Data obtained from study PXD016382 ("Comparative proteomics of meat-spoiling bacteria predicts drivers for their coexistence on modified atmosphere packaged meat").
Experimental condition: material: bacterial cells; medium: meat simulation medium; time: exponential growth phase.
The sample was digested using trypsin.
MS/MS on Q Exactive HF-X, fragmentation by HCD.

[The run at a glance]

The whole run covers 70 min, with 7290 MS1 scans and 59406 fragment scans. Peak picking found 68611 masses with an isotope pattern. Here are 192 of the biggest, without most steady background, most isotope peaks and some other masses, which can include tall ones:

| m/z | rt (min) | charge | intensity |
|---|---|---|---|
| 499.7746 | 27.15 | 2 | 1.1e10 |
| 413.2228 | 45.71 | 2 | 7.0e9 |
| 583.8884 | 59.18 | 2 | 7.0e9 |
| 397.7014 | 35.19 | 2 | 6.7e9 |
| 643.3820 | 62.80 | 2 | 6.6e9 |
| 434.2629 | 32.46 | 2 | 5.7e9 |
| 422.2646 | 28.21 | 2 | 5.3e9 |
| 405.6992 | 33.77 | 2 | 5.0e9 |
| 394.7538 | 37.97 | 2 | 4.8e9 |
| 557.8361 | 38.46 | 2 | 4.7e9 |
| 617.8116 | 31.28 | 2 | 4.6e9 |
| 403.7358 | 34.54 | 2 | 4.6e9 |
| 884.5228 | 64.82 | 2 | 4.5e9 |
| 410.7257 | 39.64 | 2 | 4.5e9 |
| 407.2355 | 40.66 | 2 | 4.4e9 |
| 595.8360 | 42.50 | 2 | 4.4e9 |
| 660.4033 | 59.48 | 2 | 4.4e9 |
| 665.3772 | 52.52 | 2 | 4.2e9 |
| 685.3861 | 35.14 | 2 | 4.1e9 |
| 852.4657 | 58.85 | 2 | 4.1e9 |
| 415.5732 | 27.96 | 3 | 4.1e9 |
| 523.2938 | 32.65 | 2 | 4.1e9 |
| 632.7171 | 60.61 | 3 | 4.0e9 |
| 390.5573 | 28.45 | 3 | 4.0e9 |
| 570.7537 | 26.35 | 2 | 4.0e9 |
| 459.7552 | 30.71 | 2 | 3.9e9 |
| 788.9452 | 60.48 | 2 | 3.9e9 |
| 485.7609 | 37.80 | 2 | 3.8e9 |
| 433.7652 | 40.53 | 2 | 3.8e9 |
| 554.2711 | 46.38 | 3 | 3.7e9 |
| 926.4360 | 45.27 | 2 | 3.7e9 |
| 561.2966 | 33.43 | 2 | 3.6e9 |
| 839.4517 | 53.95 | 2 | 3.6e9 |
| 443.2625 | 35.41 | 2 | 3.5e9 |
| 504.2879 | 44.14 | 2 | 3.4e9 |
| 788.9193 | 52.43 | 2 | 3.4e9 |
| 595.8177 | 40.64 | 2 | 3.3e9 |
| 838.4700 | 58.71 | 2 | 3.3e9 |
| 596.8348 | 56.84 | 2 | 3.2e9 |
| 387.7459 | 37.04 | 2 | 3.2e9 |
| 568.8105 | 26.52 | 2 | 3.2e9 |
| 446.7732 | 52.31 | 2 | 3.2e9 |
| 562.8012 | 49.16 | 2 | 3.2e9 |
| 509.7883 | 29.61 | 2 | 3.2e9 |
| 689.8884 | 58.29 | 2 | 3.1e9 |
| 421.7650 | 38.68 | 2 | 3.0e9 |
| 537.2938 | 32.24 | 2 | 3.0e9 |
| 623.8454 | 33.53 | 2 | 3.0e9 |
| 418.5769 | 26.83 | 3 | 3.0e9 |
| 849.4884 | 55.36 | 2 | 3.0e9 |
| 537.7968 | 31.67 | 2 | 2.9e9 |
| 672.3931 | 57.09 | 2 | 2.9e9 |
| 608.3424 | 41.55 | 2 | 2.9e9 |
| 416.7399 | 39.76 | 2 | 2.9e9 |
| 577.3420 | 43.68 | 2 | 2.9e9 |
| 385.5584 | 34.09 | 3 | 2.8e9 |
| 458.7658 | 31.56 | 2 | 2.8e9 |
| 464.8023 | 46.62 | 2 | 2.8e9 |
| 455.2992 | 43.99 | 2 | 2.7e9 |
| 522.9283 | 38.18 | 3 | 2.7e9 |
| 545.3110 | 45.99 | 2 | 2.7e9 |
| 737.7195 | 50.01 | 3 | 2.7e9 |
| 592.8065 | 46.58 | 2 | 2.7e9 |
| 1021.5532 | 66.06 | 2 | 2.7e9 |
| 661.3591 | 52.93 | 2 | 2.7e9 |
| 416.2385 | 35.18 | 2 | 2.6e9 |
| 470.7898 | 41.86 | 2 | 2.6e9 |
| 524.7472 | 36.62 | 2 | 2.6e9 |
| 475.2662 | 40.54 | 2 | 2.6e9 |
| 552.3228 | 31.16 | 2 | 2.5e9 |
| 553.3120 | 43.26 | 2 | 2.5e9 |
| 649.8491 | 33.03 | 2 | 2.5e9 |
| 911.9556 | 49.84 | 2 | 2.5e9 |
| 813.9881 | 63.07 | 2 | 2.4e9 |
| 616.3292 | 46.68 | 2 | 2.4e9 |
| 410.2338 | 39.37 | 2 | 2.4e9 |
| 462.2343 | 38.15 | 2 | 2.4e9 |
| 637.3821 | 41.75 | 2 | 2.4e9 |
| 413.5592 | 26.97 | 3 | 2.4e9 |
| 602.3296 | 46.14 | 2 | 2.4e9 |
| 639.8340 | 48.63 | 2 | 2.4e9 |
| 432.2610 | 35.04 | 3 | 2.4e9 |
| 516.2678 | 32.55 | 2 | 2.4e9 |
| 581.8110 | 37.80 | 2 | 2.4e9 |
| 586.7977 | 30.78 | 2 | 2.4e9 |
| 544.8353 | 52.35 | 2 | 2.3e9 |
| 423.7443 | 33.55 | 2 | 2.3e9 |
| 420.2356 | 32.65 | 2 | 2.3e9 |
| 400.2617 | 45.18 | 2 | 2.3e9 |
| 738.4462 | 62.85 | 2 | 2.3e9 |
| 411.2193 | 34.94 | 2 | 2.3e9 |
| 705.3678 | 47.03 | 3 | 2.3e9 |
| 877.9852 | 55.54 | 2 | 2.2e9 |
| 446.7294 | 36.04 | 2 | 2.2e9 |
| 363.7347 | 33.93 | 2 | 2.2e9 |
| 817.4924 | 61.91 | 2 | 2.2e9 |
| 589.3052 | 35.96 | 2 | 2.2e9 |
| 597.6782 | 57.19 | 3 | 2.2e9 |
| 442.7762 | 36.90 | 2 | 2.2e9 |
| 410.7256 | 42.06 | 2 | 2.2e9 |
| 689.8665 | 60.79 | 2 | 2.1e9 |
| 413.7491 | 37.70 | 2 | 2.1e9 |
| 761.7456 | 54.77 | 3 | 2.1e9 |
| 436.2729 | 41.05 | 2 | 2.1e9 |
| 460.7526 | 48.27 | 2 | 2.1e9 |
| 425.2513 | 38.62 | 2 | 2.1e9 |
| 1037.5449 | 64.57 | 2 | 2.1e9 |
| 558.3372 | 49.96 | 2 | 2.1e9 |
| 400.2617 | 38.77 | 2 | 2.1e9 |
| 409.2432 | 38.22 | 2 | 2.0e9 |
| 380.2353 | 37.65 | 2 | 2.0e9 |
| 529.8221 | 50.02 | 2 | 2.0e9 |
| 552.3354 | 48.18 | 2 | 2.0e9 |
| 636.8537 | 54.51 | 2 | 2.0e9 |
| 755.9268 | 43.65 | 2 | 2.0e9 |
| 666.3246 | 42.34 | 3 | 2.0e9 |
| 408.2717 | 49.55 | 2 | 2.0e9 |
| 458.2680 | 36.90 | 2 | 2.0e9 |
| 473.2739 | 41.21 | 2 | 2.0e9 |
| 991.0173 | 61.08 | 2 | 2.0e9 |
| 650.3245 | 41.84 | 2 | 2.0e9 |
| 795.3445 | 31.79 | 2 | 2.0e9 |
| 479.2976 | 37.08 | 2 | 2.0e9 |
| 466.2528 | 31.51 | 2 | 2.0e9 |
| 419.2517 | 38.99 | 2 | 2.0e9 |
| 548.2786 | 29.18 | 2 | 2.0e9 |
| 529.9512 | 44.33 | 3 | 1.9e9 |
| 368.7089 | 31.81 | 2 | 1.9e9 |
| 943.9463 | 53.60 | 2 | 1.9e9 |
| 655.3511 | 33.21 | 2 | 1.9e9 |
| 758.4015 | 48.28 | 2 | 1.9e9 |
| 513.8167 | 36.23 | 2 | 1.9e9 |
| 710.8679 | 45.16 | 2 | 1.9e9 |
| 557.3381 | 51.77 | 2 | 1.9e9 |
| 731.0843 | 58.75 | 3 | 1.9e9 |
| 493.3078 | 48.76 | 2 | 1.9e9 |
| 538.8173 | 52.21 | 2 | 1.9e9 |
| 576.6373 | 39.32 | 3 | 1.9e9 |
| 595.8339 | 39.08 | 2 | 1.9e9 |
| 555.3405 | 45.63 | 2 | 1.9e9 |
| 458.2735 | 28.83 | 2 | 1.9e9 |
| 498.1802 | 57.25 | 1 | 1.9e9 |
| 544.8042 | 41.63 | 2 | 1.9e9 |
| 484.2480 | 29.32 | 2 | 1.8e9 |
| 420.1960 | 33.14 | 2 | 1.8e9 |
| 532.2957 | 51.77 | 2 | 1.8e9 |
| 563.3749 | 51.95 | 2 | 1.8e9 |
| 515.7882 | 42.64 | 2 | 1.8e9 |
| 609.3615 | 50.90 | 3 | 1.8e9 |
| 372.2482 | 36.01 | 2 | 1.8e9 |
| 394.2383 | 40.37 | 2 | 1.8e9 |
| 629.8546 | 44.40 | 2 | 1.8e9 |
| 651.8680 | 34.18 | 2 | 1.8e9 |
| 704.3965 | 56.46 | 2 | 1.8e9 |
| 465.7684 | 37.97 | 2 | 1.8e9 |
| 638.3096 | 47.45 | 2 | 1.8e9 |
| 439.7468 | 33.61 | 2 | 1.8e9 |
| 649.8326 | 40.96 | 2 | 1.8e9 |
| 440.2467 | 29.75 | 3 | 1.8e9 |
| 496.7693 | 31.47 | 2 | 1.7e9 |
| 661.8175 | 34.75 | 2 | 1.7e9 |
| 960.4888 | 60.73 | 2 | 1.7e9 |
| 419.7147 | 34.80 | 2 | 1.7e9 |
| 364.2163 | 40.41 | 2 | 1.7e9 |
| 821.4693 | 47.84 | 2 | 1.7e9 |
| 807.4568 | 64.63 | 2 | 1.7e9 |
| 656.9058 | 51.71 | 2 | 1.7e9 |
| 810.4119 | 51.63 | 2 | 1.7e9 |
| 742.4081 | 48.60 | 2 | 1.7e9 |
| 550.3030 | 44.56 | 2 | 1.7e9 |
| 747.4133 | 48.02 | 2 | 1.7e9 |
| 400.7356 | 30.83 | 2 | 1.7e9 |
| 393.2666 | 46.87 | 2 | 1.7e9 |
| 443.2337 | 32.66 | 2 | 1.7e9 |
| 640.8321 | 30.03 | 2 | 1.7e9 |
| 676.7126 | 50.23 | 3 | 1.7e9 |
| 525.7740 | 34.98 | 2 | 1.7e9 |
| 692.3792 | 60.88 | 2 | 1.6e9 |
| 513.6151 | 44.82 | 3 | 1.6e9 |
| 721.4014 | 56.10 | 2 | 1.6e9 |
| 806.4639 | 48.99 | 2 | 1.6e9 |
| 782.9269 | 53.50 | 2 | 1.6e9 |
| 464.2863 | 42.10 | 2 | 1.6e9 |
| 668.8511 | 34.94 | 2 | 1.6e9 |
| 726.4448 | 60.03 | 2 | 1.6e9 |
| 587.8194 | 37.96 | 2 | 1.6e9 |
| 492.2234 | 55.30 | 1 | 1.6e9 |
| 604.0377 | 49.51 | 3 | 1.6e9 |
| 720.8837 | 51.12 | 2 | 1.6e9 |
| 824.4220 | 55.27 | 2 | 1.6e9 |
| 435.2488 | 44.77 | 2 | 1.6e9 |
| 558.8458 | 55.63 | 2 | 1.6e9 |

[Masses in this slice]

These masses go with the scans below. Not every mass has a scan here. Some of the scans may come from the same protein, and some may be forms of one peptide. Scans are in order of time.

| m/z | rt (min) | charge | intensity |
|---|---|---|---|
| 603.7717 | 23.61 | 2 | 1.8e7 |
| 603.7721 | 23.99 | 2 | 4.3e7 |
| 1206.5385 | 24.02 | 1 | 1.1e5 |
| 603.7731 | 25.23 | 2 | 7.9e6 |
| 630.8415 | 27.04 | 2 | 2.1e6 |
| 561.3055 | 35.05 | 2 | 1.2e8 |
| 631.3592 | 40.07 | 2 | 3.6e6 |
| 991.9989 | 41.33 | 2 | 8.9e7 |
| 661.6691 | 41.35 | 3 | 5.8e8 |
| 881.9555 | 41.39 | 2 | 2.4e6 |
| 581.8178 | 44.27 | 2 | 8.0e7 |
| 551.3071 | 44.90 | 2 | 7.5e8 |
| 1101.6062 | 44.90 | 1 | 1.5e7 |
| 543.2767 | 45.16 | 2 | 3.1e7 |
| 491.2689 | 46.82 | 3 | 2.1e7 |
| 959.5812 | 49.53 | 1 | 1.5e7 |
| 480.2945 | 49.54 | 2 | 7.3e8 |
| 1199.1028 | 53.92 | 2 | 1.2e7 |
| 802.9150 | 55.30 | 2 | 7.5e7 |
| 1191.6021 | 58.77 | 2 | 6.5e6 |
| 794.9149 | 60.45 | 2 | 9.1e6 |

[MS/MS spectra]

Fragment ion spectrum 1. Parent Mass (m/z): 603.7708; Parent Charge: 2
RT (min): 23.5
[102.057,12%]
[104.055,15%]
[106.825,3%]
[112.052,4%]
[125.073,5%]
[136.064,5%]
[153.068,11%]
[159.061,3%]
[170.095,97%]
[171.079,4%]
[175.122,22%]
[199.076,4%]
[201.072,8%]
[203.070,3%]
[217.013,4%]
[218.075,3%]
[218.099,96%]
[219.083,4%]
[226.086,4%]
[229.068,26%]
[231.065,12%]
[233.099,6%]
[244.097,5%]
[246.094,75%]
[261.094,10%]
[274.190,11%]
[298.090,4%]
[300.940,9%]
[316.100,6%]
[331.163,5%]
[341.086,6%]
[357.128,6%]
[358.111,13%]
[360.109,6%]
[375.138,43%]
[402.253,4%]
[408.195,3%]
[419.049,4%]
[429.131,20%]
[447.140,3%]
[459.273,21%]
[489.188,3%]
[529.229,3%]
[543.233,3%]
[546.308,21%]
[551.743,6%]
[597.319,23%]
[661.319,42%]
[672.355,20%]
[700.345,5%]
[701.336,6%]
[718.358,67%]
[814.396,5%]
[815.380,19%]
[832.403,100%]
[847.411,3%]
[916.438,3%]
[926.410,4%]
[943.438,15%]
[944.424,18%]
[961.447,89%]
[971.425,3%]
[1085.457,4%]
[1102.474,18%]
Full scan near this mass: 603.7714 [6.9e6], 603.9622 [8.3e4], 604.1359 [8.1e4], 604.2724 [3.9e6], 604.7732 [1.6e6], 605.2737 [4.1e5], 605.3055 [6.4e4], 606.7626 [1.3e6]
Leading candidate: NMENN[+0.9840]GSGQVR
Estimated probability: 95%
Peak assignments: 175.12 = y1 +R, 274.19 = y2 +V, 402.25 = y3 +Q, 459.27 = y4 +G, 546.31 = y5 +S, 718.36 = y7 +N[+0.9840]G, 832.40 = y8 +N, 961.45 = y9 +E, 246.09 = b2 +NM, 375.14 = b3 +E, 489.19 = b4 +N, 700.35 = y7-H2O, 701.34 = y7-NH3, 814.40 = y8-H2O, 815.38 = y8-NH3, 408.20 = y8-NH3(2+), 943.44 = y9-H2O, 944.42 = y9-NH3, 229.07 = b2-NH3, 357.13 = b3-H2O, 358.11 = b3-NH3, 218.10 = a2, 226.09 = internal EN-H2O, 233.10 = internal ME-CO, 244.10 = internal EN, 261.09 = internal ME, 102.06 = immonium E, 104.06 = immonium M

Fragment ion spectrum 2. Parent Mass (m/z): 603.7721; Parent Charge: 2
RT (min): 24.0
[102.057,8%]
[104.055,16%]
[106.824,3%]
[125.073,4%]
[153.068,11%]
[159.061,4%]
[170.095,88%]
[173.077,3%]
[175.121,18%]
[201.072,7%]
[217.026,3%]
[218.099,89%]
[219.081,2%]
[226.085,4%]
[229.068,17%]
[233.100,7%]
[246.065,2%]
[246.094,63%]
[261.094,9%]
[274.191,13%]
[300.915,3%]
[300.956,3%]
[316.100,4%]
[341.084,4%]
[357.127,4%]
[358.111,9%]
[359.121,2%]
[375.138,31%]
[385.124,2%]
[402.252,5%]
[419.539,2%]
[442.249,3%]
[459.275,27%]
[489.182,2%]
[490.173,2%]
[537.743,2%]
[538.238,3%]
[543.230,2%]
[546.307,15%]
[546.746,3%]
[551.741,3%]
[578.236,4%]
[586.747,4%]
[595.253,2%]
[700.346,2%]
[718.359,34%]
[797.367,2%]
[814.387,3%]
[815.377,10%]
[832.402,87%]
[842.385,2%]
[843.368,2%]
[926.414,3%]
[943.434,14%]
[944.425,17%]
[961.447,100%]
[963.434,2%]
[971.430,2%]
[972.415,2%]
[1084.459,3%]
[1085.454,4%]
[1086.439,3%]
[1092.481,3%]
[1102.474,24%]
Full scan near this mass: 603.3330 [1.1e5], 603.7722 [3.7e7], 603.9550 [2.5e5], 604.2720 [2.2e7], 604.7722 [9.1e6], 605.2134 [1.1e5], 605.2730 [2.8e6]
The same precursor as scan 1 and at about the same time. The peaks in common include that scan's y1, y2, y3, y4, y5, y7, y8 and y9.
Leading candidate: NMENN[+0.9840]GSGQVR
Estimated probability: 98%
Peak assignments: 175.12 = y1 +R, 274.19 = y2 +V, 402.25 = y3 +Q, 459.28 = y4 +G, 546.31 = y5 +S, 718.36 = y7 +N[+0.9840]G, 832.40 = y8 +N, 961.45 = y9 +E, 1092.48 = y10 +M, 546.75 = y10(2+), 246.09 = b2 +NM, 375.14 = b3 +E, 489.18 = b4 +N, 442.25 = y4-NH3, 700.35 = y7-H2O, 814.39 = y8-H2O, 815.38 = y8-NH3, 943.43 = y9-H2O, 944.43 = y9-NH3, 537.74 = y10-H2O(2+), 538.24 = y10-NH3(2+), 229.07 = b2-NH3, 357.13 = b3-H2O, 358.11 = b3-NH3, 218.10 = a2, 595.25 = parent-NH3(2+), 233.10 = internal ME-CO, 261.09 = internal ME, 102.06 = immonium E, 104.06 = immonium M

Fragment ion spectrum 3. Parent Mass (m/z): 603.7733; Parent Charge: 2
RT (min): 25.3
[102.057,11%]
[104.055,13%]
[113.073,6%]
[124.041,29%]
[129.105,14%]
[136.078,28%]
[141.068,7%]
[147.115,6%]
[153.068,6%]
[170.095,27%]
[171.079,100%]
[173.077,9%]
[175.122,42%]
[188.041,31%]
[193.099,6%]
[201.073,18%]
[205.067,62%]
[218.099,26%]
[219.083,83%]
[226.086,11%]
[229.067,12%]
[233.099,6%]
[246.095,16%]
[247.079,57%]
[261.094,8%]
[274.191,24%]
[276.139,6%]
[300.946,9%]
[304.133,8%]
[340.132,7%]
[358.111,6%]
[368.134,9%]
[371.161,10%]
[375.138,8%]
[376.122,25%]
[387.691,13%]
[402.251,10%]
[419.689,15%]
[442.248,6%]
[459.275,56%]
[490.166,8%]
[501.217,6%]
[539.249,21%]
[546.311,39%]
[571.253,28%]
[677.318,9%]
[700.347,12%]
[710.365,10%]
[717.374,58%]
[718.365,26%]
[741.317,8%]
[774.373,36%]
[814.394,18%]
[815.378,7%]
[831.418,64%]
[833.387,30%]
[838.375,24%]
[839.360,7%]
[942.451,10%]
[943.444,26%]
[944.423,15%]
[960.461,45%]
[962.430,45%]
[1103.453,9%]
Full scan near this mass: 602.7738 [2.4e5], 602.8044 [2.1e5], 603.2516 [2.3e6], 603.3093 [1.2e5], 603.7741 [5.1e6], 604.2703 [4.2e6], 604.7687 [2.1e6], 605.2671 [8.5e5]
The same precursor as scan 2. A modification may sit on another residue here, which would move the fragments between the two sites. The peaks in common include scan 2's y1, y2, y3, y4 and y5.
Leading candidate: N[+0.9840]MENNGSGQVR
Estimated probability: 95%
Peak assignments: 175.12 = y1 +R, 274.19 = y2 +V, 402.25 = y3 +Q, 459.28 = y4 +G, 546.31 = y5 +S, 717.37 = y7 +NG, 831.42 = y8 +N, 960.46 = y9 +E, 247.08 = b2 +N[+0.9840]M, 376.12 = b3 +E, 490.17 = b4 +N, 442.25 = y4-NH3, 700.35 = y7-NH3, 814.39 = y8-NH3, 942.45 = y9-H2O, 943.44 = y9-NH3, 229.07 = b2-H2O, 358.11 = b3-H2O, 219.08 = a2, 375.14 = internal MEN, 102.06 = immonium E, 104.06 = immonium M

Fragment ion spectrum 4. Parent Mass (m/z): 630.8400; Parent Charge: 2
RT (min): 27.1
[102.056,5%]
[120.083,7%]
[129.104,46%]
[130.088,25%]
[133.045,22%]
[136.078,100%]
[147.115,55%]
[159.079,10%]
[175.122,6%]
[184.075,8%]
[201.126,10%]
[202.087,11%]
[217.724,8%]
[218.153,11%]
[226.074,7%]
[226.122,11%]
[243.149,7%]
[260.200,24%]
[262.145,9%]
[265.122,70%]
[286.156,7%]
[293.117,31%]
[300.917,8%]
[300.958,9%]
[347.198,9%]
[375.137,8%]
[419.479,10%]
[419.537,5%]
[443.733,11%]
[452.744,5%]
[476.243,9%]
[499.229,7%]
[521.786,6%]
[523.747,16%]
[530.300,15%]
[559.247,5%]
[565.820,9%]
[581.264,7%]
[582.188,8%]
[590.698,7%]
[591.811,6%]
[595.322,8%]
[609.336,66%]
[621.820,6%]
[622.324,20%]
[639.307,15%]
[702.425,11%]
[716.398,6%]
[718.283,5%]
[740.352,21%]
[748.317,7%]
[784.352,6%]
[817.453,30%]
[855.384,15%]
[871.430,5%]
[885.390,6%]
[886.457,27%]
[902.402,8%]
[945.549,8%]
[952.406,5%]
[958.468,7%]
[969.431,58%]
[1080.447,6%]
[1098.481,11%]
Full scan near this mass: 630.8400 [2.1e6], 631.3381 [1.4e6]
Leading candidate: [+43.0058]-SANKDQTNVIK
Estimated probability: 85%
Peak assignments: 147.12 = y1 +K, 260.20 = y2 +I, 702.43 = y6, 817.45 = y7 +D, 945.55 = y8 +K, 530.30 = y9(2+) +N, 565.82 = y10(2+) +A, 202.09 = b2 +[+43.0058]-SA, 559.25 = b5 +NKD, 902.40 = b8 +QTN, 129.10 = y1-H2O, 130.09 = y1-NH3, 521.79 = y9-NH3(2+), 184.08 = b2-H2O, 885.39 = b8-NH3, 622.32 = parent-NH3(2+)

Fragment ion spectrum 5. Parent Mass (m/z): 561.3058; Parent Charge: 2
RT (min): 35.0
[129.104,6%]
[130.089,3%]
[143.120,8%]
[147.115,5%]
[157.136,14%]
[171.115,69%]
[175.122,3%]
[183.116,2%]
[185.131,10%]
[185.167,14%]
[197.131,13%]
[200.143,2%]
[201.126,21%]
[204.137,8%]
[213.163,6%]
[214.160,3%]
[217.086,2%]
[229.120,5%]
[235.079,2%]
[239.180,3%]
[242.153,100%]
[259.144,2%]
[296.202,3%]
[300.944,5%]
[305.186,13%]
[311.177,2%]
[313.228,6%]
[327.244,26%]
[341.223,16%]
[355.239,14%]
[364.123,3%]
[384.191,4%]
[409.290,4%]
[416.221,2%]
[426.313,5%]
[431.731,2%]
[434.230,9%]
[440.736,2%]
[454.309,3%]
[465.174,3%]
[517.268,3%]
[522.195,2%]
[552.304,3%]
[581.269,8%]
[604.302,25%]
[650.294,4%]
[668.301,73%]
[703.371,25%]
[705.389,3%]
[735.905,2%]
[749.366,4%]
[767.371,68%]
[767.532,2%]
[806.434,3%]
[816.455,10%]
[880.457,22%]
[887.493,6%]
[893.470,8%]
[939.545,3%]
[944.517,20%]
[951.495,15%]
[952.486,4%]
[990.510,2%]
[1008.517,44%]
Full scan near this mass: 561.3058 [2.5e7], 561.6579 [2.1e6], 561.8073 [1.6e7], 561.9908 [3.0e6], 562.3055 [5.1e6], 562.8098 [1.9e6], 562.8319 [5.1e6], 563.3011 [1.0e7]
Leading candidate: IGALVSM[+15.9949]ETGK
Estimated probability: 99%
Peak assignments: 147.12 = y1 +K, 204.14 = y2 +G, 305.19 = y3 +T, 434.23 = y4 +E, 581.27 = y5 +M[+15.9949], 668.30 = y6 +S, 767.37 = y7 +V, 384.19 = y7(2+), 880.46 = y8 +L, 440.74 = y8(2+), 951.50 = y9 +A, 1008.52 = y10 +G, 171.12 = b2 +IG, 242.15 = b3 +A, 355.24 = b4 +L, 454.31 = b5 +V, 129.10 = y1-H2O, 130.09 = y1-NH3, 416.22 = y4-H2O, 517.27 = y5-CH4SO, 604.30 = y6-CH4SO, 650.29 = y6-H2O, 703.37 = y7-CH4SO, 749.37 = y7-H2O, 816.46 = y8-CH4SO, 431.73 = y8-H2O(2+), 887.49 = y9-CH4SO, 944.52 = y10-CH4SO, 990.51 = y10-H2O, 143.12 = a2, 214.16 = a3, 327.24 = a4, 426.31 = a5, 552.30 = parent-H2O(2+), 157.14 = internal AL-CO, 185.13 = internal AL, 185.17 = internal LV-CO, 213.16 = internal LV, 235.08 = internal SM[+15.9949], 341.22 = internal GALV, 364.12 = internal SM[+15.9949]E, 465.17 = internal SM[+15.9949]ET

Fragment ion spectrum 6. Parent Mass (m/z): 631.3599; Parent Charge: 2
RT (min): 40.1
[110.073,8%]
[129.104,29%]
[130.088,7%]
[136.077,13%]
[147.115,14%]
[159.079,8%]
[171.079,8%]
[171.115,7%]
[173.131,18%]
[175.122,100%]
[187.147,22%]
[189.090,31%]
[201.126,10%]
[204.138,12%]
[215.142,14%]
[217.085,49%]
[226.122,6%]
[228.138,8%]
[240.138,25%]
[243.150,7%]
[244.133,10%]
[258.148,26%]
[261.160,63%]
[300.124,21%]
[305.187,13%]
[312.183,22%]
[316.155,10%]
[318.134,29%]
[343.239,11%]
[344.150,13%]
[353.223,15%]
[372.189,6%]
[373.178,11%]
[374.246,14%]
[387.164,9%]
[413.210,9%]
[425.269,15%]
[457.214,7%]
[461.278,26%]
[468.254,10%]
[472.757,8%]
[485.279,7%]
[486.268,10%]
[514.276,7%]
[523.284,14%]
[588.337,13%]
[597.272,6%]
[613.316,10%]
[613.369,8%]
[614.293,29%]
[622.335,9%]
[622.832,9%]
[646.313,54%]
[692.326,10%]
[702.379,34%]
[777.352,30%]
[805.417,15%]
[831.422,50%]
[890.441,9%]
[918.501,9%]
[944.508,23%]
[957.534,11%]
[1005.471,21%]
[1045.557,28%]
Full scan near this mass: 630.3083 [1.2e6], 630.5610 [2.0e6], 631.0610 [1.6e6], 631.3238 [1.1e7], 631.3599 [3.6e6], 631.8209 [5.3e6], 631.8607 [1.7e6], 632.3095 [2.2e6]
Leading candidate: no peptide assigned

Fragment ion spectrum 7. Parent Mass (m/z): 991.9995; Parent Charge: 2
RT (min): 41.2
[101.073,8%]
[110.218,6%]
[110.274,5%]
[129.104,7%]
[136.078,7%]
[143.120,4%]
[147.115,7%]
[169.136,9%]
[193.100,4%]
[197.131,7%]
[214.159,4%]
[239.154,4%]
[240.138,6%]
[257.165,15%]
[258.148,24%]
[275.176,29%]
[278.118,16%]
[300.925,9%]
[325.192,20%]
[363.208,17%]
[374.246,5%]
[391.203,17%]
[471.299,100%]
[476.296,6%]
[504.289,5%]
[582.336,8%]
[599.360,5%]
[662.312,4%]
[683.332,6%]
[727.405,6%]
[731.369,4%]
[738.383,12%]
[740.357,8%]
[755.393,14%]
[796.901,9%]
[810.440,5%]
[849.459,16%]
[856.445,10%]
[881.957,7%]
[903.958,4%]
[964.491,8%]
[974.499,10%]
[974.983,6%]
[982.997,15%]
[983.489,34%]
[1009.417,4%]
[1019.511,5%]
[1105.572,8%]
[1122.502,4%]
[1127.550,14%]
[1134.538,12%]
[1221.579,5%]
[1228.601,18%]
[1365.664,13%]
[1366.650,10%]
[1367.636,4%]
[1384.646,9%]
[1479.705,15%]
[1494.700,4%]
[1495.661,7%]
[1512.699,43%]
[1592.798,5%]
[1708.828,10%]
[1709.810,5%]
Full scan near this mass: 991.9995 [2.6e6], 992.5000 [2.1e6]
Leading candidate: GYGIINHTYDSYQPVQK
Estimated probability: 99%
Peak assignments: 147.12 = y1 +K, 275.18 = y2 +Q, 374.25 = y3 +V, 471.30 = y4 +P, 599.36 = y5 +Q, 849.46 = y7 +SY, 964.49 = y8 +D, 1127.55 = y9 +Y, 1228.60 = y10 +T, 1365.66 = y11 +H, 683.33 = y11(2+), 1479.71 = y12 +N, 740.36 = y12(2+), 1592.80 = y13 +I, 796.90 = y13(2+), 881.96 = y15(2+) +GI, 278.12 = b3 +GYG, 391.20 = b4 +I, 504.29 = b5 +I, 755.39 = b7 +NH, 856.45 = b8 +T, 1019.51 = b9 +Y, 1134.54 = b10 +D, 1221.58 = b11 +S, 1384.65 = b12 +Y, 1512.70 = b13 +Q, 1708.83 = b15 +PV, 129.10 = y1-H2O, 257.17 = y2-H2O, 258.15 = y2-NH3, 582.34 = y5-NH3, 1494.70 = b13-H2O, 1495.66 = b13-NH3, 193.10 = a2, 363.21 = a4, 476.30 = a5, 983.00 = parent-H2O(2+), 983.49 = parent-NH3(2+), 169.14 = internal PV-CO, 197.13 = internal PV, 325.19 = internal QPV, 101.07 = immonium Q, 136.08 = immonium Y

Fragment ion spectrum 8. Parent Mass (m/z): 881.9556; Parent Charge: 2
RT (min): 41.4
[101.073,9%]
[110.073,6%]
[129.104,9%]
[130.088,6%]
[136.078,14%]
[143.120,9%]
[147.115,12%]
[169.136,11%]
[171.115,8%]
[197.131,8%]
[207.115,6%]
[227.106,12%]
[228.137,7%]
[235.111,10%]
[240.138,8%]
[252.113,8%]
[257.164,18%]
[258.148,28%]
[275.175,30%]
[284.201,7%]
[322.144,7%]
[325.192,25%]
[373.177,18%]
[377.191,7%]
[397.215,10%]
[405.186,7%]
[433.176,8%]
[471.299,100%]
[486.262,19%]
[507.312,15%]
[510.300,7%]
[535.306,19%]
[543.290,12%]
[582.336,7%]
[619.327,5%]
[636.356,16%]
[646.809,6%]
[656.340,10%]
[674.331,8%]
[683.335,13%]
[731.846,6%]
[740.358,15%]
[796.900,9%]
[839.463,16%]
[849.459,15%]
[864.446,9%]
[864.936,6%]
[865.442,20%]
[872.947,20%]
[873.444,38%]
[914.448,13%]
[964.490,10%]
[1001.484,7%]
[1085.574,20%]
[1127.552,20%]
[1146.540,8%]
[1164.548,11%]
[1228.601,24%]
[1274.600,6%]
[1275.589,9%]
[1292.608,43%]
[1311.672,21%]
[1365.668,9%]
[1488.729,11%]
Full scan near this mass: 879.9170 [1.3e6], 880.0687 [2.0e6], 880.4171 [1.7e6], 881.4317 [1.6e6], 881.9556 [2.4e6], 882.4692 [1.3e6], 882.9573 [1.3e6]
Against scan 7, the neutral mass is about 220.09 Da lighter. The peaks in common include that scan's y7, y8, y9, y10, y11, y11(2+), y12(2+) and y13(2+). Moved by the same mass: that scan's b4 to 171.12 (b2 here), b5 to 284.20 (b3 here), b7 to 535.31 (b5 here), b8 to 636.36 (b6 here), b10 to 914.45 (b8 here).
Leading candidate: GIINHTYDSYQPVQK
Estimated probability: 99%
Peak assignments: 147.12 = y1 +K, 275.18 = y2 +Q, 471.30 = y4 +PV, 849.46 = y7 +SYQ, 964.49 = y8 +D, 1127.55 = y9 +Y, 1228.60 = y10 +T, 1365.67 = y11 +H, 683.34 = y11(2+), 740.36 = y12(2+) +N, 796.90 = y13(2+) +I, 171.12 = b2 +GI, 284.20 = b3 +I, 535.31 = b5 +NH, 636.36 = b6 +T, 914.45 = b8 +YD, 1001.48 = b9 +S, 1164.55 = b10 +Y, 1292.61 = b11 +Q, 646.81 = b11(2+), 1488.73 = b13 +PV, 129.10 = y1-H2O, 130.09 = y1-NH3, 257.16 = y2-H2O, 258.15 = y2-NH3, 582.34 = y5-NH3, 674.33 = y11-H2O(2+), 731.85 = y12-NH3(2+), 619.33 = b6-NH3, 1146.54 = b10-H2O, 1274.60 = b11-H2O, 1275.59 = b11-NH3, 143.12 = a2, 507.31 = a5, 872.95 = parent-H2O(2+), 873.44 = parent-NH3(2+), 169.14 = internal PV-CO, 197.13 = internal PV, 228.14 = internal IN, 252.11 = internal NH, 325.19 = internal QPV, 101.07 = immonium Q, 110.07 = immonium H, 136.08 = immonium Y

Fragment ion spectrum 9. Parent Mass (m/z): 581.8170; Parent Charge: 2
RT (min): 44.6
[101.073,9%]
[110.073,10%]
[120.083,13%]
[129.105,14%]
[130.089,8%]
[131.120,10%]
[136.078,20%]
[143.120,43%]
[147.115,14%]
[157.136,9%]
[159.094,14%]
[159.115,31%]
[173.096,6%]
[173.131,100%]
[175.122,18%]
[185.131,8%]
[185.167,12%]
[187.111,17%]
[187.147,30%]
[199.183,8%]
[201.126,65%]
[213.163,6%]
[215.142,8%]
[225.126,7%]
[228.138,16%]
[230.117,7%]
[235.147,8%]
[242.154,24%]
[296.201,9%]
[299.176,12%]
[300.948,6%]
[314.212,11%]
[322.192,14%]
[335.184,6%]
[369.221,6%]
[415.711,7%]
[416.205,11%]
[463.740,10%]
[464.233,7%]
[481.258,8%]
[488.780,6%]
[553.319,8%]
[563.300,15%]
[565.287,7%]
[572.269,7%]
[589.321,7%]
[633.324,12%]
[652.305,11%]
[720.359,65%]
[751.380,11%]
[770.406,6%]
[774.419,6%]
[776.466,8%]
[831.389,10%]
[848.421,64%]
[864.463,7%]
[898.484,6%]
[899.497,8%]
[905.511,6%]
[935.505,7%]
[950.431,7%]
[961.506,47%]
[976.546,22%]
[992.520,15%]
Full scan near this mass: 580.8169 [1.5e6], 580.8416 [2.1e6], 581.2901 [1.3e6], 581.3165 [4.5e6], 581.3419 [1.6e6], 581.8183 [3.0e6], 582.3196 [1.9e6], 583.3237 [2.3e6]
Leading candidate: [+57.0215]-IGALVSMETGK
Estimated probability: 70%
Peak assignments: 147.12 = y1 +K, 652.31 = y6, 751.38 = y7 +V, 864.46 = y8 +L, 935.51 = y9 +A, 992.52 = y10 +G, 228.14 = b2 +[+57.0215]-IG, 299.18 = b3 +A, 129.11 = y1-H2O, 130.09 = y1-NH3, 187.11 = y2-NH3, 143.12 = a1

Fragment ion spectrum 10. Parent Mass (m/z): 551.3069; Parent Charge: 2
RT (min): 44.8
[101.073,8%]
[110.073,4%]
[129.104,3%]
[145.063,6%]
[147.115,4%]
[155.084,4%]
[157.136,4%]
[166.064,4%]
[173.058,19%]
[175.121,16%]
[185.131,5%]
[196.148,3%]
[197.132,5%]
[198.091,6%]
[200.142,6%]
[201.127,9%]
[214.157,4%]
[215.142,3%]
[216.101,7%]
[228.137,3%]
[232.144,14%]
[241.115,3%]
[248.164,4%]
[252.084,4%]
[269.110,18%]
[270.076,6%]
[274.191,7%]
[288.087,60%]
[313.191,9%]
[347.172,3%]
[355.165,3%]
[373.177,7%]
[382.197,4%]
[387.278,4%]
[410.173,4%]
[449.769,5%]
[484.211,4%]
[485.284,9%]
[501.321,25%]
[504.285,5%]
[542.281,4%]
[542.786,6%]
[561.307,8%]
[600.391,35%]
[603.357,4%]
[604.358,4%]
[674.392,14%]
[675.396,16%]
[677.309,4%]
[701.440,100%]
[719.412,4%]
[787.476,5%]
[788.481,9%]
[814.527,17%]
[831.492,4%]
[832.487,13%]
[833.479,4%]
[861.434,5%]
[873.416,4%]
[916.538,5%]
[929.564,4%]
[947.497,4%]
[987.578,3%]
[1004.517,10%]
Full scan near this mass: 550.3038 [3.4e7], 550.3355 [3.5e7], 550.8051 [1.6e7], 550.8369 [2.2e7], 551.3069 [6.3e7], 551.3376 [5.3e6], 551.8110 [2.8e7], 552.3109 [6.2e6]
Leading candidate: DGDITVNIVR
Estimated probability: 99%
Peak assignments: 175.12 = y1 +R, 274.19 = y2 +V, 387.28 = y3 +I, 501.32 = y4 +N, 600.39 = y5 +V, 701.44 = y6 +T, 814.53 = y7 +I, 173.06 = b2 +DG, 288.09 = b3 +D, 485.28 = y9-NH3(2+), 270.08 = b3-H2O, 484.21 = b5-H2O, 145.06 = a2, 197.13 = internal IT-H2O, 200.14 = internal NI-CO, 201.13 = internal TV, 215.14 = internal IT, 228.14 = internal NI

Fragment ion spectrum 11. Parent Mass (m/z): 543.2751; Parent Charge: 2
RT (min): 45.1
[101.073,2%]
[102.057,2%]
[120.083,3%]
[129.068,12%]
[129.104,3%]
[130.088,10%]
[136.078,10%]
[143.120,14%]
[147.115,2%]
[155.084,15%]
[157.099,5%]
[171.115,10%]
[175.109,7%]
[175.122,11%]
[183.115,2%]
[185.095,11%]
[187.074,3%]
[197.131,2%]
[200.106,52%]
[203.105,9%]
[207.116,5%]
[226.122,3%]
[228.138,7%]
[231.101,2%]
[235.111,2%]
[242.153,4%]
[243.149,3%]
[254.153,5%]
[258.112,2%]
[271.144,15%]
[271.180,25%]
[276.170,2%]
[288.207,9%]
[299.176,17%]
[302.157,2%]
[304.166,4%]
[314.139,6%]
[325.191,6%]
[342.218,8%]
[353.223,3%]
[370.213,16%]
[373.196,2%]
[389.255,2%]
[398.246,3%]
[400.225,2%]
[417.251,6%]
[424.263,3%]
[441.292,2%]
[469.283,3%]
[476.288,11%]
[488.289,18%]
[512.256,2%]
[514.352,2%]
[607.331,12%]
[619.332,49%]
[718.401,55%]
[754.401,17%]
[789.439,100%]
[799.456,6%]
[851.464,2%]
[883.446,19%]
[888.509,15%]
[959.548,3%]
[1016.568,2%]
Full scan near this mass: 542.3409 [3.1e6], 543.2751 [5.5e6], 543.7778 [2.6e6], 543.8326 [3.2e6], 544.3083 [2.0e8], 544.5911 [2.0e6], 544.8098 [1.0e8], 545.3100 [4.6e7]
Leading candidate: TTEFMSLTR
Estimated probability: 99%
Peak assignments: 175.12 = y1 +R, 276.17 = y2 +T, 389.26 = y3 +L, 476.29 = y4 +S, 607.33 = y5 +M, 304.17 = y5(2+), 754.40 = y6 +F, 883.45 = y7 +E, 203.11 = b2 +TT, 185.10 = b2-H2O, 314.14 = b3-H2O, 175.11 = a2, 102.06 = immonium E, 120.08 = immonium F

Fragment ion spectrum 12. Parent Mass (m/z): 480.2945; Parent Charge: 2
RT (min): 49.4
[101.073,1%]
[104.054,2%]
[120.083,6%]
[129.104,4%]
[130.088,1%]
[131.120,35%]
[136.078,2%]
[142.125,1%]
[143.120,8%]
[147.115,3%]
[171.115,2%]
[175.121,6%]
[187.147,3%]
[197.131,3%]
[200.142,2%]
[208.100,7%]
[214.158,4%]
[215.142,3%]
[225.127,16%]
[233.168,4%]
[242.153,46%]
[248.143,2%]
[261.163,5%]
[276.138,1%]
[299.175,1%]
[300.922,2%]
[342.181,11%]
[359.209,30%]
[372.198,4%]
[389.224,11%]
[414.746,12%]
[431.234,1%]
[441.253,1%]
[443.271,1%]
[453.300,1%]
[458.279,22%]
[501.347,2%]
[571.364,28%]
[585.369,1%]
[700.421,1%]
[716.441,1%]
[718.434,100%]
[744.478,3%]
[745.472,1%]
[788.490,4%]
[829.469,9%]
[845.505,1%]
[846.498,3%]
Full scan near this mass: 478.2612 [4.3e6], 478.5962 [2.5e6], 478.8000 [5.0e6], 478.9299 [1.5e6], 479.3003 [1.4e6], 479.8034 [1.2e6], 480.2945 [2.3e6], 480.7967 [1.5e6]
Leading candidate: LQFLVPSR
Estimated probability: 99%
Peak assignments: 175.12 = y1 +R, 359.21 = y3 +PS, 458.28 = y4 +V, 571.36 = y5 +L, 718.43 = y6 +F, 846.50 = y7 +Q, 242.15 = b2 +LQ, 389.22 = b3 +F, 342.18 = y3-NH3, 441.25 = y4-NH3, 700.42 = y6-H2O, 829.47 = y7-NH3, 414.75 = y7-H2O(2+), 225.13 = b2-NH3, 372.20 = b3-NH3, 214.16 = a2, 197.13 = internal VP, 233.17 = internal FL-CO, 248.14 = internal QF-CO, 261.16 = internal FL, 276.14 = internal QF, 101.07 = immonium Q, 120.08 = immonium F

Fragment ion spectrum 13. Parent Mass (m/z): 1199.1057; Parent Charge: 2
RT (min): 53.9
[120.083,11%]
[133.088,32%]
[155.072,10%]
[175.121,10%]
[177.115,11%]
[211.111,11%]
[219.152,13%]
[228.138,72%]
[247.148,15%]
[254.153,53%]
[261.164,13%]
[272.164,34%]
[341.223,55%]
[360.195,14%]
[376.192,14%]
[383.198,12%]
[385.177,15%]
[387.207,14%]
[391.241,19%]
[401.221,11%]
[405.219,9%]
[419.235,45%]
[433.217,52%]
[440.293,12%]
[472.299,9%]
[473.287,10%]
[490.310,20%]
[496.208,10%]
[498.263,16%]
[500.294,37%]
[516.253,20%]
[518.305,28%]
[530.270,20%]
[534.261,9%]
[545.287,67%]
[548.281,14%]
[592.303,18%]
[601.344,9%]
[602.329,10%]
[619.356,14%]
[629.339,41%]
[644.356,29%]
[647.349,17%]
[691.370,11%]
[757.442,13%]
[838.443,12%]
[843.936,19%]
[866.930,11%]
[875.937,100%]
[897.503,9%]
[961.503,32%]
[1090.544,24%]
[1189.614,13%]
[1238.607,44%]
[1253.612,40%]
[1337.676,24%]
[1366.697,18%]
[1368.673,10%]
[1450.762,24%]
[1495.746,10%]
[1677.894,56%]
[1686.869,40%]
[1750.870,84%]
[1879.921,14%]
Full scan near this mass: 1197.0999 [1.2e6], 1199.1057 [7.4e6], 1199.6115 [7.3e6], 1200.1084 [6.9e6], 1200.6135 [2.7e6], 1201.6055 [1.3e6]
Leading candidate: GTIFVEPGTEIYEGM[+15.9949]IVGQNAR
Estimated probability: 99%
Peak assignments: 175.12 = y1 +R, 545.29 = y5, 644.36 = y6 +V, 757.44 = y7 +I, 961.50 = y9 +GM[+15.9949], 1090.54 = y10 +E, 1253.61 = y11 +Y, 1366.70 = y12 +I, 1495.75 = y13 +E, 1750.87 = y16 +PGT, 875.94 = y16(2+), 1879.92 = y17 +E, 272.16 = b3 +GTI, 419.24 = b4 +F, 518.31 = b5 +V, 647.35 = b6 +E, 897.50 = y9-CH4SO, 1189.61 = y11-CH4SO, 1686.87 = y16-CH4SO, 843.94 = y16-CH4SO(2+), 866.93 = y16-H2O(2+), 254.15 = b3-H2O, 401.22 = b4-H2O, 500.29 = b5-H2O, 629.34 = b6-H2O, 391.24 = a4, 490.31 = a5, 619.36 = a6, 219.15 = internal FV-CO, 247.15 = internal FV, 261.16 = internal IF, 376.19 = internal FVE, 383.20 = internal VEPG, 385.18 = internal EPGT, 498.26 = internal PGTEI, 120.08 = immonium F

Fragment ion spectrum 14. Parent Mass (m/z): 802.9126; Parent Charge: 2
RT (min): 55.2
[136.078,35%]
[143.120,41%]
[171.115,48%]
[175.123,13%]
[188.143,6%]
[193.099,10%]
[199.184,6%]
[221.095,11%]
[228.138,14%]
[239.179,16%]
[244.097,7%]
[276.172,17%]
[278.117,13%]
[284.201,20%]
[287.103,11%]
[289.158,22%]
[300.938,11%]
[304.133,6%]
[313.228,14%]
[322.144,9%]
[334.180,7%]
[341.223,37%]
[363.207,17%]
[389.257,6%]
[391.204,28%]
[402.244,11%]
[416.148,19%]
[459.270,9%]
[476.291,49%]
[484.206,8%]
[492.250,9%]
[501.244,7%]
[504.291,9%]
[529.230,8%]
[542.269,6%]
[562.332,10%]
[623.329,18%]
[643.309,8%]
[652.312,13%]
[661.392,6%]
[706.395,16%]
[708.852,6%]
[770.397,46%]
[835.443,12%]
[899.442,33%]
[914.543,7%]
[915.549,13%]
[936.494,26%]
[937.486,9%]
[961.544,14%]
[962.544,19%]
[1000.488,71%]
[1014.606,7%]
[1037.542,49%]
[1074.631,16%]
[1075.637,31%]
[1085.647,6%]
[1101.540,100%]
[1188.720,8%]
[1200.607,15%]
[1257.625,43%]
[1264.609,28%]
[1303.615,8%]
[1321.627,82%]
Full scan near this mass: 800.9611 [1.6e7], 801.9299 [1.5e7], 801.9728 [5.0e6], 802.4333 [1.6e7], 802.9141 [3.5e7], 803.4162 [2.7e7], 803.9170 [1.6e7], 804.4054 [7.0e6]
Relative to scan 11, this peptide measures about 519.28 Da heavier. The peaks in common include scan 11's y1, y2, y3 and y4.
Leading candidate: GLIGYTTEFM[+15.9949]SLTR
Estimated probability: 99%
Peak assignments: 175.12 = y1 +R, 276.17 = y2 +T, 389.26 = y3 +L, 476.29 = y4 +S, 623.33 = y5 +M[+15.9949], 770.40 = y6 +F, 899.44 = y7 +E, 1000.49 = y8 +T, 1101.54 = y9 +T, 1264.61 = y10 +Y, 1321.63 = y11 +G, 171.12 = b2 +GL, 284.20 = b3 +I, 341.22 = b4 +G, 504.29 = b5 +Y, 706.40 = b7 +TT, 835.44 = y7-CH4SO, 936.49 = y8-CH4SO, 1037.54 = y9-CH4SO, 542.27 = y9-H2O(2+), 1200.61 = y10-CH4SO, 1257.63 = y11-CH4SO, 1303.62 = y11-H2O, 652.31 = y11-H2O(2+), 708.85 = y12-H2O(2+), 143.12 = a2, 313.23 = a4, 193.10 = internal GY-CO, 221.10 = internal GY, 304.13 = internal GYT-H2O, 322.14 = internal GYT, 334.18 = internal IGY, 136.08 = immonium Y

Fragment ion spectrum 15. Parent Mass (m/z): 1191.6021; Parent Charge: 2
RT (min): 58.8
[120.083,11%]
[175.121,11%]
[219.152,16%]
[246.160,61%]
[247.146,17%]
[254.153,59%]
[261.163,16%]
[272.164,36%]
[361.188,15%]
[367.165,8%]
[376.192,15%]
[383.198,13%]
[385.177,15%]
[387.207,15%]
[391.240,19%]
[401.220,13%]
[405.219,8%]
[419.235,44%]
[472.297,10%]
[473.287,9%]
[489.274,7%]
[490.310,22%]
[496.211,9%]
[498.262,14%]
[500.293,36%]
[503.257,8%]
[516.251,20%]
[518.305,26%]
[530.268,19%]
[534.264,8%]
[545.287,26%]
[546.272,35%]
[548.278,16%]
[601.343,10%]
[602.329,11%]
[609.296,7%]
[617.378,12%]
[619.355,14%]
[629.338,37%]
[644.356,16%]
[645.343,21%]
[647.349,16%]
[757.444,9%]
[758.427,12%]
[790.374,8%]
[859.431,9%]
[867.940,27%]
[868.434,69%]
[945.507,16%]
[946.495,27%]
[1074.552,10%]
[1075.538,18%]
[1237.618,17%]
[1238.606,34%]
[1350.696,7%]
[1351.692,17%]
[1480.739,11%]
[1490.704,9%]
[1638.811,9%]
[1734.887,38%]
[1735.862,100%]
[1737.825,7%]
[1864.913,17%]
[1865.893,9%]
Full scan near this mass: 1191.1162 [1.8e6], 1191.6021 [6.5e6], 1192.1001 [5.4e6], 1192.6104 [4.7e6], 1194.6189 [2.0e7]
Compared with scan 13, the neutral mass is about 15.01 Da lighter. Shared peaks include that scan's b3, b4, b5, b6 and y1. Moved by the same mass: scan 13's y9 to 946.50, y10 to 1075.54, y11 to 1238.61, y12 to 1351.69, y13 to 1480.74.
Leading candidate: GTIFVEPGTEIYEGMIVGQN[+0.9840]AR
Estimated probability: 98%
Peak assignments: 175.12 = y1 +R, 246.16 = y2 +A, 361.19 = y3 +N[+0.9840], 546.27 = y5 +GQ, 645.34 = y6 +V, 758.43 = y7 +I, 946.50 = y9 +GM, 1075.54 = y10 +E, 1238.61 = y11 +Y, 1351.69 = y12 +I, 1480.74 = y13 +E, 1638.81 = y15 +GT, 1735.86 = y16 +P, 868.43 = y16(2+), 1864.91 = y17 +E, 272.16 = b3 +GTI, 419.24 = b4 +F, 518.31 = b5 +V, 647.35 = b6 +E, 859.43 = y16-H2O(2+), 254.15 = b3-H2O, 401.22 = b4-H2O, 500.29 = b5-H2O, 629.34 = b6-H2O, 391.24 = a4, 490.31 = a5, 619.36 = a6, 219.15 = internal FV-CO, 247.15 = internal FV, 261.16 = internal IF, 376.19 = internal FVE, 383.20 = internal VEPG, 385.18 = internal EPGT, 498.26 = internal PGTEI, 120.08 = immonium F

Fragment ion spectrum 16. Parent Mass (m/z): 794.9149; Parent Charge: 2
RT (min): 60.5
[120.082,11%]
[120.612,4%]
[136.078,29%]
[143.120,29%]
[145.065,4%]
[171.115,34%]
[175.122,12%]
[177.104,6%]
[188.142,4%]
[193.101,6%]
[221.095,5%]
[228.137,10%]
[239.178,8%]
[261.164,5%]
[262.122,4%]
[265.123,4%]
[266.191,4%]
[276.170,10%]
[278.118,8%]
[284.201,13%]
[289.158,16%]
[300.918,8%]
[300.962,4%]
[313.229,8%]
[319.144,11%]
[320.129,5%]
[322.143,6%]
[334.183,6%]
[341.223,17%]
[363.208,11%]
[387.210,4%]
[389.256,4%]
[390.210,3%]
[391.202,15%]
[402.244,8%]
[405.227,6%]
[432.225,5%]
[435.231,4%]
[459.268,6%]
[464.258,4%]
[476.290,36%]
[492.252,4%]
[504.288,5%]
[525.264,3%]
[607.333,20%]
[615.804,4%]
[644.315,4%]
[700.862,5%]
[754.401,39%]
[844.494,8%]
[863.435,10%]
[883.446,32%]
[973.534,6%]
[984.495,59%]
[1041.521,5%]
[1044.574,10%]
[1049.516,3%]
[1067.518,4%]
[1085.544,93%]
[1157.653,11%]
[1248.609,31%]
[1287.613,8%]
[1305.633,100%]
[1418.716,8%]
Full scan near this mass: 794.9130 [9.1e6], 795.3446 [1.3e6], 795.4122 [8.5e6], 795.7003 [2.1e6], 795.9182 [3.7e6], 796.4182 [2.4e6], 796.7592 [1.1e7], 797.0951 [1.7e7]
Compared with scan 14, the neutral mass is about 16.00 Da lighter. The peaks in common include that scan's b2, b3, b4, b5, y1, y2, y3 and y4. Moved by the same mass: scan 14's y5 to 607.33, y6 to 754.40, y7 to 883.45, y8 to 984.50, y9 to 1085.54.
Leading candidate: GLIGYTTEFMSLTR
Estimated probability: 99%
Peak assignments: 175.12 = y1 +R, 276.17 = y2 +T, 389.26 = y3 +L, 476.29 = y4 +S, 607.33 = y5 +M, 754.40 = y6 +F, 883.45 = y7 +E, 984.50 = y8 +T, 1085.54 = y9 +T, 1248.61 = y10 +Y, 1305.63 = y11 +G, 1418.72 = y12 +I, 171.12 = b2 +GL, 284.20 = b3 +I, 341.22 = b4 +G, 504.29 = b5 +Y, 615.80 = y10-H2O(2+), 1287.61 = y11-H2O, 644.32 = y11-H2O(2+), 700.86 = y12-H2O(2+), 266.19 = b3-H2O, 143.12 = a2, 313.23 = a4, 193.10 = internal GY-CO, 221.10 = internal GY, 265.12 = internal YT, 322.14 = internal GYT, 334.18 = internal IGY, 435.23 = internal IGYT, 120.08 = immonium F, 136.08 = immonium Y

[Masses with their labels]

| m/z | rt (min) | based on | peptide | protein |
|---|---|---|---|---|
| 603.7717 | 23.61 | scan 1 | NMENN[+0.9840]GSGQVR | typA |
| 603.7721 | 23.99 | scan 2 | NMENN[+0.9840]GSGQVR | typA |
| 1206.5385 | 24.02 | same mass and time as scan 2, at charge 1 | NMENN[+0.9840]GSGQVR | typA |
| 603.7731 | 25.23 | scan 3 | N[+0.9840]MENNGSGQVR | typA |
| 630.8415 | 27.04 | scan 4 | [+43.0058]-SANKDQTNVIK | typA |
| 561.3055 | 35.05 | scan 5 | IGALVSM[+15.9949]ETGK | typA |
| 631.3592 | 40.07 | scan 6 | not assigned | - |
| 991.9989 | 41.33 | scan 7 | GYGIINHTYDSYQPVQK | typA |
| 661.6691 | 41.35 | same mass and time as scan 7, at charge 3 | GYGIINHTYDSYQPVQK | typA |
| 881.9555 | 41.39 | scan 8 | GIINHTYDSYQPVQK | typA |
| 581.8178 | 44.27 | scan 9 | [+57.0215]-IGALVSMETGK (uncertain) | typA, if the peptide is right |
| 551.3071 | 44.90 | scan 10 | DGDITVNIVR | typA |
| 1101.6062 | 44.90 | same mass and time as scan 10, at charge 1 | DGDITVNIVR | typA |
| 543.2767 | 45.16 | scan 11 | TTEFMSLTR | typA |
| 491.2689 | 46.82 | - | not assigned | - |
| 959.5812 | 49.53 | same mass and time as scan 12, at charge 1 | LQFLVPSR | typA |
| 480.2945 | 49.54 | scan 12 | LQFLVPSR | typA |
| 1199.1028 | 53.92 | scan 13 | GTIFVEPGTEIYEGM[+15.9949]IVGQNAR | typA |
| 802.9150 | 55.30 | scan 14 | GLIGYTTEFM[+15.9949]SLTR | typA |
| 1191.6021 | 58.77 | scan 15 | GTIFVEPGTEIYEGMIVGQN[+0.9840]AR | typA |
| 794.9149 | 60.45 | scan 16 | GLIGYTTEFMSLTR | typA |

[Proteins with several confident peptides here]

- Scans 1, 2, 3, 4, 5, 7, 8, 10, 11, 12, 13, 14, 15 and 16: 10 peptides of Large ribosomal subunit assembly factor BipA (typA, A0A1D2L7H3). These scans cover residues 432-481, 489-499, 512-543 and 552-562 of its 609 residues. Scan 9 may belong here too.